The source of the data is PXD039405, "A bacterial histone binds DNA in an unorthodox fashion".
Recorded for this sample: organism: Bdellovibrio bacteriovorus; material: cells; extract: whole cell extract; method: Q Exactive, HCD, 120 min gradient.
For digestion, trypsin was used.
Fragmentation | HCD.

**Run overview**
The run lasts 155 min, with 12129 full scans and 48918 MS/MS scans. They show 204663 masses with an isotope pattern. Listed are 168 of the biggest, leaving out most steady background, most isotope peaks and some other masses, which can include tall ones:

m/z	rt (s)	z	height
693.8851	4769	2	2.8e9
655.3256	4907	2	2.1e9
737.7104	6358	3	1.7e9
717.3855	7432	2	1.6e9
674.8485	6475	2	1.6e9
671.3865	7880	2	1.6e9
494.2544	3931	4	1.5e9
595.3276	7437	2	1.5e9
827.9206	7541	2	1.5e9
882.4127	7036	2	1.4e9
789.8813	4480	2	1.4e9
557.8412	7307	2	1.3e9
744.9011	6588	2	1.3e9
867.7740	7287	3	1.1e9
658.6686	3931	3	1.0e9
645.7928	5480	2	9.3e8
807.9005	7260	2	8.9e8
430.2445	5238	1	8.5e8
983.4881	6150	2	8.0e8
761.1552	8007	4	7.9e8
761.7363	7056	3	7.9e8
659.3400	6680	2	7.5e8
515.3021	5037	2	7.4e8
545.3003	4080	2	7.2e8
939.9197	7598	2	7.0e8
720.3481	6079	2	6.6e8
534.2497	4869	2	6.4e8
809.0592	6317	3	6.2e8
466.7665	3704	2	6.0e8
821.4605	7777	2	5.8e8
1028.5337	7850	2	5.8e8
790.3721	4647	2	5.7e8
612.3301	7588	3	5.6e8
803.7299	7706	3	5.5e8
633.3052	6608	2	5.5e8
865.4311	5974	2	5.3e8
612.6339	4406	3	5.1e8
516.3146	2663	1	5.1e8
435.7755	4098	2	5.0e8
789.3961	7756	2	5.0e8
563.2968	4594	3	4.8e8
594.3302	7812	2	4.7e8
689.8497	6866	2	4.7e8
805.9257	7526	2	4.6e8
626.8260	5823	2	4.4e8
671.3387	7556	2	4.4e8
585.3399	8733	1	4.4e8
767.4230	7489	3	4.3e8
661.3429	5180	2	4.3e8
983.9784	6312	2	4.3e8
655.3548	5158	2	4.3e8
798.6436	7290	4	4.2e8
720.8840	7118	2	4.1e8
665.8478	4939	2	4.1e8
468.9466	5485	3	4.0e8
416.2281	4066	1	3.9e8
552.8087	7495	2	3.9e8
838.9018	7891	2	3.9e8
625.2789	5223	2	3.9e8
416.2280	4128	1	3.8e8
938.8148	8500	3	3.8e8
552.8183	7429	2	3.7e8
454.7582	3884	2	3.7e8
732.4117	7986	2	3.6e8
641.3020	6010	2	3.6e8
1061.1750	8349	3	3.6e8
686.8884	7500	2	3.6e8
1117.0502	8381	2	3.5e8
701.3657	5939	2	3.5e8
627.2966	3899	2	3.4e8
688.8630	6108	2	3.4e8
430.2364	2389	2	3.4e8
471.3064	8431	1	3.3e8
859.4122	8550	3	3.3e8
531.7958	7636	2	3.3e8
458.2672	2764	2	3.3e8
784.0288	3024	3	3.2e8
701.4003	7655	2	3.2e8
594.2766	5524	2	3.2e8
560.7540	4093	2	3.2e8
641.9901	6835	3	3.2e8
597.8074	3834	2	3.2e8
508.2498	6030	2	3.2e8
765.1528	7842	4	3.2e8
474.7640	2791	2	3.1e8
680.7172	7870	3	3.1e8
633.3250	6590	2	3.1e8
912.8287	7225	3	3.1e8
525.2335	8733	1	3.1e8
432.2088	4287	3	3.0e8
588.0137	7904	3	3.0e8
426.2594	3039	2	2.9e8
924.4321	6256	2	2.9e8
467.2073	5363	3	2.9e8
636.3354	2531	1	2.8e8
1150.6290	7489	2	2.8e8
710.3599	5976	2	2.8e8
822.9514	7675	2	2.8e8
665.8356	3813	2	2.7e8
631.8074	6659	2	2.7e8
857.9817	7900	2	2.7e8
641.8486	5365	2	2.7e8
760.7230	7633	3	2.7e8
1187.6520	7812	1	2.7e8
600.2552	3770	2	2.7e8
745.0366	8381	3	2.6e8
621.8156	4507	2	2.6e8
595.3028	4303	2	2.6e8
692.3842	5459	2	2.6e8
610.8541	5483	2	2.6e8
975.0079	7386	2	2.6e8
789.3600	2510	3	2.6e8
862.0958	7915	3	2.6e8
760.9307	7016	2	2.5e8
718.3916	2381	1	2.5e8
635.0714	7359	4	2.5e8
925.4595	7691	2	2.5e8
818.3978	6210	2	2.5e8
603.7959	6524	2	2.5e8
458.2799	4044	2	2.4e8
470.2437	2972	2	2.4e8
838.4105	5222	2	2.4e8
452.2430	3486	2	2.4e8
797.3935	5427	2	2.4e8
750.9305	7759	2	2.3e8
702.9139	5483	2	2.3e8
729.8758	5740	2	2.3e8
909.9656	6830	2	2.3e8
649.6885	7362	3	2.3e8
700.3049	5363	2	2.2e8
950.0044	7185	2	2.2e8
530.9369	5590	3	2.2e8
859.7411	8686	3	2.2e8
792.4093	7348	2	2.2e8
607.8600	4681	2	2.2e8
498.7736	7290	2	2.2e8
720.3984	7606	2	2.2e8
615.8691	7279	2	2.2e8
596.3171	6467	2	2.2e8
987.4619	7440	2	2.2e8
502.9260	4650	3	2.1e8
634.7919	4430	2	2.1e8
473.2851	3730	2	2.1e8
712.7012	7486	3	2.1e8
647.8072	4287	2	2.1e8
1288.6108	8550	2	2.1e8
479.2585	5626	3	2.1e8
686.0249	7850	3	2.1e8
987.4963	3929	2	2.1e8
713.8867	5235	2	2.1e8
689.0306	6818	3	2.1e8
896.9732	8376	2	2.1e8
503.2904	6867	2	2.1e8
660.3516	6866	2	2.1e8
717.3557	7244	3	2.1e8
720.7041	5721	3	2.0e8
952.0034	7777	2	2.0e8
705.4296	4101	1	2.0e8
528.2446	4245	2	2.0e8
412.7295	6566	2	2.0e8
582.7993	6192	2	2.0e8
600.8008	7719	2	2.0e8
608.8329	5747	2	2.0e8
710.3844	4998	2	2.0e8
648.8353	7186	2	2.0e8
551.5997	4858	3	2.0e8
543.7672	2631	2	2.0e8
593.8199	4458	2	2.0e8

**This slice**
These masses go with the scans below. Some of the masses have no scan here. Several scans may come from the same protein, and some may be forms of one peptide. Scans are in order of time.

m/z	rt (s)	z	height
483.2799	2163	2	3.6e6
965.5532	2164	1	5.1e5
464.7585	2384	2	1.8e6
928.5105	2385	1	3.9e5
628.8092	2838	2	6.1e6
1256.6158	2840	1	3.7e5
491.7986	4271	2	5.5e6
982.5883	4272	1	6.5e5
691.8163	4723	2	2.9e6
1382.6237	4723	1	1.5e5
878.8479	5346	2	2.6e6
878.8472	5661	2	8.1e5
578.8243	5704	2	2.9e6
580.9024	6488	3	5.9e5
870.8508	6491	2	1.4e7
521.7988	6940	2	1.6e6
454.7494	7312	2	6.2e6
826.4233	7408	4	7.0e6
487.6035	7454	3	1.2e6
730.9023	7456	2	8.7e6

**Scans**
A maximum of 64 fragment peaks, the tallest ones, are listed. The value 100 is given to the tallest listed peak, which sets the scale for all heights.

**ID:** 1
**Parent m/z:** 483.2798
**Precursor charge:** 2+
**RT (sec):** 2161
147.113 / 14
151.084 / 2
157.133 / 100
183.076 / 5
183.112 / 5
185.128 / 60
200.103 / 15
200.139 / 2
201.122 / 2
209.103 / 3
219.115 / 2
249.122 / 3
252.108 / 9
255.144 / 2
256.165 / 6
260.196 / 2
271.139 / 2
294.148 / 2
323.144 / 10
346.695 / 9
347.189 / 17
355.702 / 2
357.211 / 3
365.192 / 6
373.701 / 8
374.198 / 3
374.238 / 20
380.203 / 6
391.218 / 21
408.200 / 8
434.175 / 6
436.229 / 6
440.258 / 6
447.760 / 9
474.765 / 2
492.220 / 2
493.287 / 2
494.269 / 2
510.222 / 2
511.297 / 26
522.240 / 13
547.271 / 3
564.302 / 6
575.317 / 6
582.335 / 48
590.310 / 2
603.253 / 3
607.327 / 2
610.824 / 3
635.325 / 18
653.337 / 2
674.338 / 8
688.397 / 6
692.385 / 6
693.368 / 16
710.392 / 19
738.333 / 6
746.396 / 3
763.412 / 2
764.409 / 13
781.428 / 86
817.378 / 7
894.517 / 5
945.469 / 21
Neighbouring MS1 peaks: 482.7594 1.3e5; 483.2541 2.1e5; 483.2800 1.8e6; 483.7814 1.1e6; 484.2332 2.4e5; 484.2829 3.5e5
Possible peptides:
1. ALAQAHNLK, probability 99%
Fragment annotation:
m/z 147.113: y1
m/z 260.196: y2
m/z 374.238: y3
m/z 511.297: y4
m/z 582.335: y5
m/z 710.392: y6
m/z 355.702: y6++
m/z 781.428: y7
m/z 391.218: y7++
m/z 894.517: y8
m/z 447.760: y8++
m/z 185.128: b2
m/z 256.165: b3
m/z 357.211: y3-NH3
m/z 493.287: y4-H2O
m/z 494.269: y4-NH3
m/z 693.368: y6-NH3
m/z 347.189: y6-NH3++
m/z 764.409: y7-NH3
m/z 157.133: a2
m/z 474.765: precursor-NH3++
m/z 200.103: AQ internal
m/z 209.103: AH internal
m/z 252.108: HN internal
m/z 271.139: AQA internal
m/z 323.144: AHN internal
m/z 365.192: HNL internal
m/z 408.200: AQAH internal
m/z 436.229: AHNL internal

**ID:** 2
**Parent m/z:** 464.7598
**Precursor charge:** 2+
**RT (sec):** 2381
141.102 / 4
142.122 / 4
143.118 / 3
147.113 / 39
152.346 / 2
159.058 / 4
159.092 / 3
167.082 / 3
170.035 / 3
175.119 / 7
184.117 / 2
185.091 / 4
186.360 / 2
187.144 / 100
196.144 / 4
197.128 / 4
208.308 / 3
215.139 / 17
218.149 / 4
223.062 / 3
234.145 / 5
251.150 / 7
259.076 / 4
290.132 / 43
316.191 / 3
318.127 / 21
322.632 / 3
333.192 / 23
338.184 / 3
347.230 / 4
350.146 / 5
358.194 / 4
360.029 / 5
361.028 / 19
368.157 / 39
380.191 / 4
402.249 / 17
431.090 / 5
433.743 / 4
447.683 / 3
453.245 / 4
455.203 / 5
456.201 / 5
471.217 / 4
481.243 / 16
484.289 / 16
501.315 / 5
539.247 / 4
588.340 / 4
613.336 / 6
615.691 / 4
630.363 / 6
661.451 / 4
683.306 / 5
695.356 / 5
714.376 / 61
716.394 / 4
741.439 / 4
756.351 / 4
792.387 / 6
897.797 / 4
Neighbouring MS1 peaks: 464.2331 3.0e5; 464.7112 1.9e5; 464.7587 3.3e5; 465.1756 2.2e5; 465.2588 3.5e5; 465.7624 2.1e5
Possible peptides:
1. TLTEHLSK, probability 99%
Fragment annotation:
m/z 147.113: y1
m/z 234.145: y2
m/z 347.230: y3
m/z 484.289: y4
m/z 613.336: y5
m/z 714.376: y6
m/z 215.139: b2
m/z 316.191: b3
m/z 197.128: b2-H2O
m/z 187.144: a2
m/z 251.150: HL internal
m/z 338.184: HLS internal
m/z 350.146: TEH-H2O internal
m/z 368.157: TEH internal
m/z 380.191: EHL internal
m/z 481.243: LTEH internal

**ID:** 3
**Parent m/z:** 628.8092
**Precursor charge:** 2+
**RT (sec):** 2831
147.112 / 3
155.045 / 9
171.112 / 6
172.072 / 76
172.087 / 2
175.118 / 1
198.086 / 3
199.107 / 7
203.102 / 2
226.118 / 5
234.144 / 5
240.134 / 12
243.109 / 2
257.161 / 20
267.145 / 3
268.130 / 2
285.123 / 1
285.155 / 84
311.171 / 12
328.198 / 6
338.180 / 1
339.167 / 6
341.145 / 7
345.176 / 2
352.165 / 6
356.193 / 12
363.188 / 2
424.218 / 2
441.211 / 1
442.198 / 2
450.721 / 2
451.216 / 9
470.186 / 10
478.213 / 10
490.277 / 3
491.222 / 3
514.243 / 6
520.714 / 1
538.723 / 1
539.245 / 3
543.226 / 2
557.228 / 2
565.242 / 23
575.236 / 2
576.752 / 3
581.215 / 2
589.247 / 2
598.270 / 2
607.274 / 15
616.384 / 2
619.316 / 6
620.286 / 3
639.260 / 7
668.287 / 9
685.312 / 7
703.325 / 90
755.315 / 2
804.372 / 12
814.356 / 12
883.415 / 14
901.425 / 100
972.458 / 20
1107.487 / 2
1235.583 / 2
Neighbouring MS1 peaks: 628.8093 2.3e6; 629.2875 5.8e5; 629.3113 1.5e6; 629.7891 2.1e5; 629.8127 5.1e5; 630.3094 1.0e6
Possible peptides:
1. GNLAPTPQDESK, probability 99%
Fragment annotation:
m/z 147.112: y1
m/z 234.144: y2
m/z 363.188: y3
m/z 478.213: y4
m/z 703.325: y6
m/z 352.165: y6++
m/z 804.372: y7
m/z 901.425: y8
m/z 451.216: y8++
m/z 972.458: y9
m/z 172.072: b2
m/z 285.155: b3
m/z 356.193: b4
m/z 345.176: y3-H2O
m/z 589.247: y5-NH3
m/z 685.312: y6-H2O
m/z 883.415: y8-H2O
m/z 155.045: b2-NH3
m/z 267.145: b3-H2O
m/z 268.130: b3-NH3
m/z 338.180: b4-H2O
m/z 339.167: b4-NH3
m/z 257.161: a3
m/z 328.198: a4
m/z 171.112: PT-CO internal
m/z 199.107: PT internal
m/z 226.118: PQ internal
m/z 341.145: PQD internal
m/z 424.218: PTPQ internal
m/z 470.186: PQDE internal
m/z 539.245: PTPQD internal
m/z 668.287: PTPQDE internal

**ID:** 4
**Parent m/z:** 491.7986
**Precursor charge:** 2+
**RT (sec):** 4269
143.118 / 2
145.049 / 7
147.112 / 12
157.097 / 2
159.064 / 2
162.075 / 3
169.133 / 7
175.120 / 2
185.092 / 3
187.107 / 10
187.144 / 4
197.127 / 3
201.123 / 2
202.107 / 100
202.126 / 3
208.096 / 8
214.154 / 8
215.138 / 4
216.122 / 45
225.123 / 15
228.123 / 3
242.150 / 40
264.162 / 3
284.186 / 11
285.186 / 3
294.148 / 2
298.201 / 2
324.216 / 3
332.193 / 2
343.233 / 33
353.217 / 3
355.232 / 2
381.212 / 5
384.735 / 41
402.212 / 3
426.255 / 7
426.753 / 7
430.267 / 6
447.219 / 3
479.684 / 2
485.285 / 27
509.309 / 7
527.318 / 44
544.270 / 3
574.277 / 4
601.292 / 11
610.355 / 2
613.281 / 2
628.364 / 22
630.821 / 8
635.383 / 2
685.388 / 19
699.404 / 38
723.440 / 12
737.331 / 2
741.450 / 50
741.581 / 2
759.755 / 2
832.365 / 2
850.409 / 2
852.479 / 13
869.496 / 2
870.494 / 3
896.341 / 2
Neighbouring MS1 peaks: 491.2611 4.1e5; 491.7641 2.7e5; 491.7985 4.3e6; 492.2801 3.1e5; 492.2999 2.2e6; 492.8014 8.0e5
Possible peptides:
1. LQLTPSPVK, probability 99%
Fragment annotation:
m/z 147.112: y1
m/z 343.233: y3
m/z 430.267: y4
m/z 527.318: y5
m/z 264.162: y5++
m/z 628.364: y6
m/z 741.450: y7
m/z 242.150: b2
m/z 355.232: b3
m/z 509.309: y5-H2O
m/z 610.355: y6-H2O
m/z 723.440: y7-H2O
m/z 852.479: y8-NH3
m/z 426.255: y8-H2O++
m/z 225.123: b2-NH3
m/z 214.154: a2
m/z 157.097: PS-CO internal
m/z 169.133: PV-CO internal
m/z 185.092: PS internal
m/z 187.144: LT-CO internal
m/z 197.127: PV internal
m/z 215.138: LT internal
m/z 381.212: PSPV internal
m/z 426.753: y8-H2O++ isotope

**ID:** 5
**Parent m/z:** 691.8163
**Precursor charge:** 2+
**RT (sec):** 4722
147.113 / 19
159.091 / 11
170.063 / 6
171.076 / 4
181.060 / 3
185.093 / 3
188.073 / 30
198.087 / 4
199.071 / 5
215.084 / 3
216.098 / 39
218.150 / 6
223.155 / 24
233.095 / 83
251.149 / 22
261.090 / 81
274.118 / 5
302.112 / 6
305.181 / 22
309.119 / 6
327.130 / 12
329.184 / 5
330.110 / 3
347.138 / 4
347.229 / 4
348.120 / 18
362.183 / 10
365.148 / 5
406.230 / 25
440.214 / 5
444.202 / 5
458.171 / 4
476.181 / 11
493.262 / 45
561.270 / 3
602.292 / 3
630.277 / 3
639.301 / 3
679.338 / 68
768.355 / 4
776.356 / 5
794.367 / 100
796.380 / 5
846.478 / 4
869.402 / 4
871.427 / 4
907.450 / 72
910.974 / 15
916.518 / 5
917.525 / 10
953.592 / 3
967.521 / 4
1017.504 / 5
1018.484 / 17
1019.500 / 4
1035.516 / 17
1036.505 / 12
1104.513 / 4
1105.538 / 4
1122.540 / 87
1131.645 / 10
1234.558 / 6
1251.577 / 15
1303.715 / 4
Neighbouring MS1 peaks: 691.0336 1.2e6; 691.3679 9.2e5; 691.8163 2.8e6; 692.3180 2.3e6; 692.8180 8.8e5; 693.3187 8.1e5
Possible peptides:
1. MESQIDWSTSAK, probability 99%
Fragment annotation:
m/z 147.113: y1
m/z 218.150: y2
m/z 305.181: y3
m/z 406.230: y4
m/z 493.262: y5
m/z 679.338: y6
m/z 794.367: y7
m/z 907.450: y8
m/z 1035.516: y9
m/z 1122.540: y10
m/z 1251.577: y11
m/z 261.090: b2
m/z 348.120: b3
m/z 476.181: b4
m/z 776.356: y7-H2O
m/z 1017.504: y9-H2O
m/z 1018.484: y9-NH3
m/z 1234.558: y11-NH3
m/z 330.110: b3-H2O
m/z 458.171: b4-H2O
m/z 233.095: a2
m/z 198.087: SQ-H2O internal
m/z 216.098: SQ internal
m/z 274.118: WS internal
m/z 302.112: DW internal
m/z 329.184: SQI internal
m/z 159.091: Imm-W
Apparently also in the isolation window: HLETTGETATLANRVESLK [z=3] - b2 251.149, y3 347.229, b7 768.355, b8 869.402, y8 916.518

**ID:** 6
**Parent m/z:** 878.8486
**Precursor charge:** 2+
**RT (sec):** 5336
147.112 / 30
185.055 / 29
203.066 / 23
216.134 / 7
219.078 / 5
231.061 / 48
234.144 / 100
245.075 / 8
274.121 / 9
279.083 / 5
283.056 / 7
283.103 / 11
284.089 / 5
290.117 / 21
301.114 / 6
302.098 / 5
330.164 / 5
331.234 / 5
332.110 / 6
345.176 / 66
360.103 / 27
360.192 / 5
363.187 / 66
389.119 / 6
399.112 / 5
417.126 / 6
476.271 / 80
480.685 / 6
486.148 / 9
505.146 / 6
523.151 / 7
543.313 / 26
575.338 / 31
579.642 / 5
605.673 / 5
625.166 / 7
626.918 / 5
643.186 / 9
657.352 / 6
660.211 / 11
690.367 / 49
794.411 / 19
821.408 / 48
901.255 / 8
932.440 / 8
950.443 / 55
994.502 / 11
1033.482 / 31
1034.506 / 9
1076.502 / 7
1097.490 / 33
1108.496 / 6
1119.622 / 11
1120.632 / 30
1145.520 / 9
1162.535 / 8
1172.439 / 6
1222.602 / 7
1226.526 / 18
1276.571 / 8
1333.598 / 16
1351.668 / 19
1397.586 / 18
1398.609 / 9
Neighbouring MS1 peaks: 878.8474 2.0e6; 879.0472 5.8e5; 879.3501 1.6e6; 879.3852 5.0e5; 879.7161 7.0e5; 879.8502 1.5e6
Possible peptides:
1. DDEGNEM[Oxidation]EMDVIESK, probability 99%
Fragment annotation:
m/z 147.112: y1
m/z 234.144: y2
m/z 363.187: y3
m/z 476.271: y4
m/z 575.338: y5
m/z 690.367: y6
m/z 821.408: y7
m/z 950.443: y8
m/z 1097.490: y9
m/z 1226.526: y10
m/z 1397.586: y12
m/z 231.061: b2
m/z 360.103: b3
m/z 417.126: b4
m/z 660.211: b6
m/z 216.134: y2-H2O
m/z 345.176: y3-H2O
m/z 932.440: y8-H2O
m/z 1033.482: y9-CH4SO
m/z 1162.535: y10-CH4SO
m/z 1276.571: y11-CH4SO
m/z 1333.598: y12-CH4SO
m/z 399.112: b4-H2O
m/z 643.186: b6-NH3
m/z 203.066: a2
m/z 332.110: a3
m/z 245.075: DE internal
m/z 283.103: EGN-H2O internal
m/z 284.089: DEG-H2O internal
m/z 301.114: EGN internal
m/z 302.098: DEG internal
m/z 330.164: IES internal
m/z 523.151: M[Oxidation]EMD internal

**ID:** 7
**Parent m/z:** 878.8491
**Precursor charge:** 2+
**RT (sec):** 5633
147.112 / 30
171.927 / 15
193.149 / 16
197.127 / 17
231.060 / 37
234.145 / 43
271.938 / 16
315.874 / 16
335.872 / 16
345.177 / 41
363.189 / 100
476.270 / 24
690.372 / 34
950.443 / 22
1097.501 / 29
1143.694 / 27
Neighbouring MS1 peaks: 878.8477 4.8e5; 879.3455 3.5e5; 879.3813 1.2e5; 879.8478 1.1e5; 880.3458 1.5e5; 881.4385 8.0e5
Same precursor as scan 6, but 5 min later. Shared peaks include that scan's b2, y1, y2, y3, y4, y6, y8 and y9.
Possible peptides:
1. DDEGNEM[Oxidation]EMDVIESK, probability 90%
2. DDEGNEMEM[Oxidation]DVIESK, probability 10%
Too few site-determining ions to place the modification firmly.
Fragment annotation (first sequence):
m/z 147.112: y1
m/z 234.145: y2
m/z 363.189: y3
m/z 476.270: y4
m/z 690.372: y6
m/z 950.443: y8
m/z 1097.501: y9
m/z 231.060: b2
m/z 345.177: y3-H2O

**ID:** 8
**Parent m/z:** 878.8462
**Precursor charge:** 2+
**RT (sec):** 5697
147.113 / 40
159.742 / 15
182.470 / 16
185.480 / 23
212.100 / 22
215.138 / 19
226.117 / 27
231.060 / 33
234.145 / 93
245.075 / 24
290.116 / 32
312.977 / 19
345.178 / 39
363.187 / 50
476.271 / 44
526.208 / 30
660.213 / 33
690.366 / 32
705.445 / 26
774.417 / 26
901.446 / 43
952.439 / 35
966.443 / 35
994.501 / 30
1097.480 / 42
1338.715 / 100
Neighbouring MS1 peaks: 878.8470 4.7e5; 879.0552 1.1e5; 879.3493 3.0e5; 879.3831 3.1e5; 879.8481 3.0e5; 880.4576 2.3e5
The same precursor as scan 6, but 6 min later. A modification may sit on another residue here, which would move the fragments between the two sites. Shared peaks include that scan's b2, b6, y1, y2, y3, y4, y6 and y9.
Possible peptides:
1. DDEGNEMEM[Oxidation]DVIESK, probability 98%
Fragment annotation:
m/z 147.113: y1
m/z 234.145: y2
m/z 363.187: y3
m/z 476.271: y4
m/z 690.366: y6
m/z 966.443: y8
m/z 1097.480: y9
m/z 231.060: b2
m/z 660.213: b6
m/z 345.178: y3-H2O
m/z 245.075: DE internal

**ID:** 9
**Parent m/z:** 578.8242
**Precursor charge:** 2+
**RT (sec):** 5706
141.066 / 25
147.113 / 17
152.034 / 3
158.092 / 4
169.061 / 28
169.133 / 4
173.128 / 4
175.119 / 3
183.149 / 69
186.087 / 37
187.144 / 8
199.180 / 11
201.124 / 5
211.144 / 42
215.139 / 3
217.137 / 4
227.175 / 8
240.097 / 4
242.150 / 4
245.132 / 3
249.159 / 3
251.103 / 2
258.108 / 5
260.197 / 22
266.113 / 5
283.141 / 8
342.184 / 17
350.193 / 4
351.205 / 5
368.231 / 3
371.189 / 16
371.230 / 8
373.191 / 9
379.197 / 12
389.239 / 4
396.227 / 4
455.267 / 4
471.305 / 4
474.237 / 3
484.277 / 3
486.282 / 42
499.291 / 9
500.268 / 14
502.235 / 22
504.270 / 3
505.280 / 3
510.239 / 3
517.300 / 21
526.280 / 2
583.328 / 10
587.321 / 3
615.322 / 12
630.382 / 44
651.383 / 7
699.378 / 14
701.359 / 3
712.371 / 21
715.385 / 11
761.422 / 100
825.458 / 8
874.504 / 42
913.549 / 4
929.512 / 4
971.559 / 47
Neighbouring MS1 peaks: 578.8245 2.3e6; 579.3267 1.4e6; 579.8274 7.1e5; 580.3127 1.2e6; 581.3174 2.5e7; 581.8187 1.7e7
Possible peptides:
1. ANPLMLQEIK, probability 99%
Fragment annotation:
m/z 147.113: y1
m/z 260.197: y2
m/z 389.239: y3
m/z 517.300: y4
m/z 630.382: y5
m/z 761.422: y6
m/z 874.504: y7
m/z 971.559: y8
m/z 486.282: y8++
m/z 186.087: b2
m/z 283.141: b3
m/z 396.227: b4
m/z 371.230: y3-H2O
m/z 499.291: y4-H2O
m/z 500.268: y4-NH3
m/z 169.061: b2-NH3
m/z 266.113: b3-NH3
m/z 379.197: b4-NH3
m/z 510.239: b5-NH3
m/z 158.092: a2
m/z 368.231: a4
m/z 183.149: PL-CO internal
m/z 211.144: PL internal
m/z 217.137: LM-CO internal
m/z 240.097: QE-H2O internal
m/z 242.150: LQ internal
m/z 245.132: LM internal
m/z 258.108: QE internal
m/z 342.184: PLM internal
m/z 371.189: LQE internal
m/z 373.191: MLQ internal
m/z 455.267: PLML internal
m/z 484.277: LQEI internal
m/z 502.235: MLQE internal
m/z 583.328: PLMLQ internal
m/z 712.371: PLMLQE internal

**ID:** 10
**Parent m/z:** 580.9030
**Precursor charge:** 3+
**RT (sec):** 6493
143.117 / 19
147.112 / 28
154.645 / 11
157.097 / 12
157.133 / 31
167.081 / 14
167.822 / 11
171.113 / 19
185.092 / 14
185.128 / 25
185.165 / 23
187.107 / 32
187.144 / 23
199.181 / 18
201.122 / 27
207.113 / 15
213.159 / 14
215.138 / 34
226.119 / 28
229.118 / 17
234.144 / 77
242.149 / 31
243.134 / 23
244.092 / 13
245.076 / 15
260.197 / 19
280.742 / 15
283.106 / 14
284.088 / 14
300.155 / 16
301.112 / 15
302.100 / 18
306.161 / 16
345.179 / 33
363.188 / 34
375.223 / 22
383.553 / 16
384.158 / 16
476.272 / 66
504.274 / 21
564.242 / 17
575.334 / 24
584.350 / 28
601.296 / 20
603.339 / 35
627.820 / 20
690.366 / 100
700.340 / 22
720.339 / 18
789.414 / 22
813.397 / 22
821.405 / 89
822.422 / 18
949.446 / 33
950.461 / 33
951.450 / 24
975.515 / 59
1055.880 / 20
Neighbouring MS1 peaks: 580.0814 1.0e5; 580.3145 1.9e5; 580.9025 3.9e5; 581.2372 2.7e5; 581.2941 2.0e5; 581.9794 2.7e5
Compared with scan 8, this peptide measures about 15.99 Da lighter. Shared peaks include scan 8's y1, y2, y3, y4 and y6. Shifted by that mass: scan 8's y8 to 950.461.
Possible peptides:
1. DDEGNEMEMDVIESK, probability 99%
Fragment annotation:
m/z 147.112: y1
m/z 234.144: y2
m/z 363.188: y3
m/z 476.272: y4
m/z 575.334: y5
m/z 690.366: y6
m/z 821.405: y7
m/z 950.461: y8
m/z 345.179: y3-H2O
m/z 283.106: EGN-H2O internal
m/z 284.088: DEG-H2O internal
m/z 301.112: EGN internal
m/z 302.100: DEG internal

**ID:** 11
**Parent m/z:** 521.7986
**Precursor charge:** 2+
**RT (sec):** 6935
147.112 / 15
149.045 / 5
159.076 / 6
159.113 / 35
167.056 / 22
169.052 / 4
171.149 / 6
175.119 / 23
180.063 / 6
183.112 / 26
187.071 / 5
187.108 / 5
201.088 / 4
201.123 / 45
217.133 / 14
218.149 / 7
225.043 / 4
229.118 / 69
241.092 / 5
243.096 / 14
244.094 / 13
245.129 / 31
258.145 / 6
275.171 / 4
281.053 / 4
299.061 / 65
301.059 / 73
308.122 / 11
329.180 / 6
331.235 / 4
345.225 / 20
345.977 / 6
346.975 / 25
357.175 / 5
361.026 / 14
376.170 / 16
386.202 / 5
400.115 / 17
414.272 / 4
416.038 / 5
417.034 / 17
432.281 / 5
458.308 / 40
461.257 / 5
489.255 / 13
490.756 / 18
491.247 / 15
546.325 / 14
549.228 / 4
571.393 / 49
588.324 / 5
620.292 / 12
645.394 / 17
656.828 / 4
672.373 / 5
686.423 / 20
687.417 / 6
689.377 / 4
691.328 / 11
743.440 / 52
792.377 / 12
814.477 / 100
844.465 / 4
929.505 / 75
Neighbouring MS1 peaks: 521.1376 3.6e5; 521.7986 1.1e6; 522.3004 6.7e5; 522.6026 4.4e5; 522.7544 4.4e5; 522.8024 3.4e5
Possible peptides:
1. LDAGDIIGIR, probability 99%
Fragment annotation:
m/z 175.119: y1
m/z 345.225: y3
m/z 458.308: y4
m/z 571.393: y5
m/z 686.423: y6
m/z 743.440: y7
m/z 814.477: y8
m/z 929.505: y9
m/z 229.118: b2
m/z 357.175: b4
m/z 201.123: a2
m/z 329.180: a4
m/z 159.076: DA-CO internal
m/z 187.071: DA internal
m/z 244.094: DAG internal
Apparently also in the isolation window: SVPFMLVTAESEQK [z=3] - y1 147.112, b2 187.108, y2 275.171, y4 491.247, y5 620.292, y6 691.328, y7 792.377

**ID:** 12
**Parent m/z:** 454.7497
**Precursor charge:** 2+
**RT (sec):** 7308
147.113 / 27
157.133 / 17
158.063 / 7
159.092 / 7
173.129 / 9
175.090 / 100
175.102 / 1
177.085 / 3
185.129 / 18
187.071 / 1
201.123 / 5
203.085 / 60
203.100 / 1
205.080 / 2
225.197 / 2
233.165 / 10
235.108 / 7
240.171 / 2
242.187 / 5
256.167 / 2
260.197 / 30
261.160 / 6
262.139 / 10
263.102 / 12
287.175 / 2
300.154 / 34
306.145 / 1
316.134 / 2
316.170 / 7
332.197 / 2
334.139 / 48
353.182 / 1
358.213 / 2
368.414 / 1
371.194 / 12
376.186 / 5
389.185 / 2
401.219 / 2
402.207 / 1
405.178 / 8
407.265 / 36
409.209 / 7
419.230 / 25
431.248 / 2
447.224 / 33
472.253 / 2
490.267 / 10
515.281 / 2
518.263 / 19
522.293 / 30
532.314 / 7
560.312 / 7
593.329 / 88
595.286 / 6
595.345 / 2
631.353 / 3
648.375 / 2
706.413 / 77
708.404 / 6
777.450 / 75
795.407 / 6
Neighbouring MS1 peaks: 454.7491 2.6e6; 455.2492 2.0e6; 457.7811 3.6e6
Possible peptides:
1. MAIADFLK, probability 99%
Fragment annotation:
m/z 147.113: y1
m/z 260.197: y2
m/z 407.265: y3
m/z 522.293: y4
m/z 593.329: y5
m/z 706.413: y6
m/z 777.450: y7
m/z 203.085: b2
m/z 316.170: b3
m/z 242.187: y2-H2O
m/z 175.090: a2
m/z 157.133: AI-CO internal
m/z 185.129: AI internal
m/z 187.071: AD internal
m/z 233.165: FL-CO internal
m/z 235.108: DF-CO internal
m/z 256.167: AIA internal
m/z 261.160: FL internal
m/z 263.102: DF internal
m/z 300.154: IAD internal
m/z 334.139: ADF internal
m/z 371.194: AIAD internal
m/z 376.186: DFL internal
m/z 447.224: IADF internal

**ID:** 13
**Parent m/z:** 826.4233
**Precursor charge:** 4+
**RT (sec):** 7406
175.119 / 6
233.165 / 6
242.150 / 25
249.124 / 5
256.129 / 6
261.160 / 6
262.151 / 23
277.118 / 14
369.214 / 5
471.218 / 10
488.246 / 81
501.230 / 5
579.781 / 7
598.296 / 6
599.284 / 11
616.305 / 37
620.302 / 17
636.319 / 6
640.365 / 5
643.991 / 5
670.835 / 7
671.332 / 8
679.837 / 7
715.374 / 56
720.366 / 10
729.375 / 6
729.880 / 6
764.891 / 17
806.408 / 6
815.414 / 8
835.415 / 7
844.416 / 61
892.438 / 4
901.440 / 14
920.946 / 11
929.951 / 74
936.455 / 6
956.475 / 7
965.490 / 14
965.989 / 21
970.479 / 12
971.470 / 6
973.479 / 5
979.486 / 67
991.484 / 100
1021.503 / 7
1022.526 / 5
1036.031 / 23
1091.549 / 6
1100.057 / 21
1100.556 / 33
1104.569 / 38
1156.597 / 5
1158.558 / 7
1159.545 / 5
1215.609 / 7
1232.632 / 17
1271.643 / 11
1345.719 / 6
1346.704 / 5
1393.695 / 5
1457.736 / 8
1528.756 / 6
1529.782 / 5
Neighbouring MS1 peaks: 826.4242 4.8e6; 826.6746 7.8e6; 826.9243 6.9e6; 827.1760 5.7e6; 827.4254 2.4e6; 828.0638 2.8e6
Possible peptides:
1. PGTITAIHDDHISVATGDGVLQLFEVQPESR, probability 75%
2. PGTITAVHEDHISVATGDGVLQLFEVQPESR, probability 15%
More than one sequence is compatible with the scan.
Fragment annotation (first sequence):
m/z 175.119: y1
m/z 262.151: y2
m/z 488.246: y4
m/z 616.305: y5
m/z 715.374: y6
m/z 844.416: y7
m/z 991.484: y8
m/z 1104.569: y9
m/z 1232.632: y10
m/z 1345.719: y11
m/z 256.129: b3
m/z 369.214: b4
m/z 1021.503: b10
m/z 1158.558: b11
m/z 579.781: b11++
m/z 1271.643: b12
m/z 636.319: b12++
m/z 679.837: b13++
m/z 1457.736: b14
m/z 729.375: b14++
m/z 764.891: b15++
m/z 815.414: b16++
m/z 901.440: b18++
m/z 929.951: b19++
m/z 620.302: b19+++
m/z 979.486: b20++
m/z 1036.031: b21++
m/z 1100.057: b22++
m/z 1156.597: b23++
m/z 471.218: y4-NH3
m/z 598.296: y5-H2O
m/z 599.284: y5-NH3
m/z 973.479: y8-H2O
m/z 1215.609: y10-NH3
m/z 670.835: b13-H2O++
m/z 720.366: b14-H2O++
m/z 806.408: b16-H2O++
m/z 892.438: b18-H2O++
m/z 920.946: b19-H2O++
m/z 970.479: b20-H2O++
m/z 1091.549: b22-NH3++
m/z 233.165: LF-CO internal
m/z 242.150: LQ internal
m/z 249.124: FE-CO internal
m/z 261.160: LF internal
m/z 277.118: FE internal
m/z 671.332: b13-H2O++ isotope
m/z 729.880: b14++ isotope
m/z 1100.556: b22++ isotope

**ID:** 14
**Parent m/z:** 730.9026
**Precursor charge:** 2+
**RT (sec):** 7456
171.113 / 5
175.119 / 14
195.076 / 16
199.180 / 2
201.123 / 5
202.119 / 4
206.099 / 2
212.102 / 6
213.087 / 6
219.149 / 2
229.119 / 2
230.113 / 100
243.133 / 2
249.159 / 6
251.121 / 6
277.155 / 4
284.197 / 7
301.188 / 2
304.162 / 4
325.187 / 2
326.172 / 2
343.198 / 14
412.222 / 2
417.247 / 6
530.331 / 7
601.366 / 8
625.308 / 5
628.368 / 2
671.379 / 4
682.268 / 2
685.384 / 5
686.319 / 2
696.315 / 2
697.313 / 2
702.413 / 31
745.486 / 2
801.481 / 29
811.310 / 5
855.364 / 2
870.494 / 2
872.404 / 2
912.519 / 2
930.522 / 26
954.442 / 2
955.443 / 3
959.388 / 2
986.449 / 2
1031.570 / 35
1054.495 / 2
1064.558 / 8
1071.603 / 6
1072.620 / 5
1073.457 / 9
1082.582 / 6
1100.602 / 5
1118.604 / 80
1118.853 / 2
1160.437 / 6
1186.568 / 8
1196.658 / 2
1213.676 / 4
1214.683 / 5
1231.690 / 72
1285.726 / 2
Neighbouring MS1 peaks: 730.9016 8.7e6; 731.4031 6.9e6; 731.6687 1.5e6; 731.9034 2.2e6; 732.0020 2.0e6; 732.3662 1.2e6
Possible peptides:
1. TQLSTEVTALLER, probability 99%
Fragment annotation:
m/z 175.119: y1
m/z 304.162: y2
m/z 417.247: y3
m/z 530.331: y4
m/z 601.366: y5
m/z 702.413: y6
m/z 801.481: y7
m/z 930.522: y8
m/z 1031.570: y9
m/z 1118.604: y10
m/z 1231.690: y11
m/z 230.113: b2
m/z 343.198: b3
m/z 685.384: y6-NH3
m/z 912.519: y8-H2O
m/z 1100.602: y10-H2O
m/z 1213.676: y11-H2O
m/z 671.379: y12-H2O++
m/z 212.102: b2-H2O
m/z 213.087: b2-NH3
m/z 325.187: b3-H2O
m/z 326.172: b3-NH3
m/z 412.222: b4-H2O
m/z 202.119: a2
m/z 201.123: LS internal
m/z 229.119: EV internal
m/z 243.133: LE internal
m/z 1214.683: y11-H2O isotope

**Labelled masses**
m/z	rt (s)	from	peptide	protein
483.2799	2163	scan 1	ALAQAHNLK	fmt
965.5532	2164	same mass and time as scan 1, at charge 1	ALAQAHNLK	fmt
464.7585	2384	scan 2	TLTEHLSK	Putative general secretion pathway protein I (Q6MMN7)
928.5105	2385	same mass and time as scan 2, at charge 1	TLTEHLSK	Putative general secretion pathway protein I (Q6MMN7)
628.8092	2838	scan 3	GNLAPTPQDESK	fmt
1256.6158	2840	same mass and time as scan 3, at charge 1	GNLAPTPQDESK	fmt
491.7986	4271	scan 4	LQLTPSPVK	fmt
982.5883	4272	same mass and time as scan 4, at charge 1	LQLTPSPVK	fmt
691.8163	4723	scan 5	MESQIDWSTSAK	fmt
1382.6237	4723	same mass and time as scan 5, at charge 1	MESQIDWSTSAK	fmt
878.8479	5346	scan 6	DDEGNEM[Oxidation]EMDVIESK	Uncharacterized protein (Q6MKI7)
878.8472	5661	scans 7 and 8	DDEGNEMEM[Oxidation]DVIESK	Uncharacterized protein (Q6MKI7)
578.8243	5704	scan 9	ANPLMLQEIK	fmt
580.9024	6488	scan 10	DDEGNEMEMDVIESK	Uncharacterized protein (Q6MKI7)
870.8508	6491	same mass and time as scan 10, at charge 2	DDEGNEMEMDVIESK	Uncharacterized protein (Q6MKI7)
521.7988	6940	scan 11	LDAGDIIGIR	fmt
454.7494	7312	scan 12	MAIADFLK	fmt
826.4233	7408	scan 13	PGTITAIHDDHISVATGDGVLQLFEVQPESR (uncertain)	-
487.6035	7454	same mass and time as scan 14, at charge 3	TQLSTEVTALLER	Putative general secretion pathway protein I (Q6MMN7)
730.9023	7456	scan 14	TQLSTEVTALLER	Putative general secretion pathway protein I (Q6MMN7)

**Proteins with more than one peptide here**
- Scans 1, 3, 4, 5, 9, 11 and 12: 7 peptides of Methionyl-tRNA formyltransferase (fmt, Q6MJL7). These scans cover residues 45-62, 71-80, 147-156, 191-202, 212-223 and 299-306 of its 318 residues.
- Scans 2 and 14: 2 peptides of Putative general secretion pathway protein I (Bd1589, Q6MMN7). These scans cover residues 39-51 and 118-125 of its 166 residues.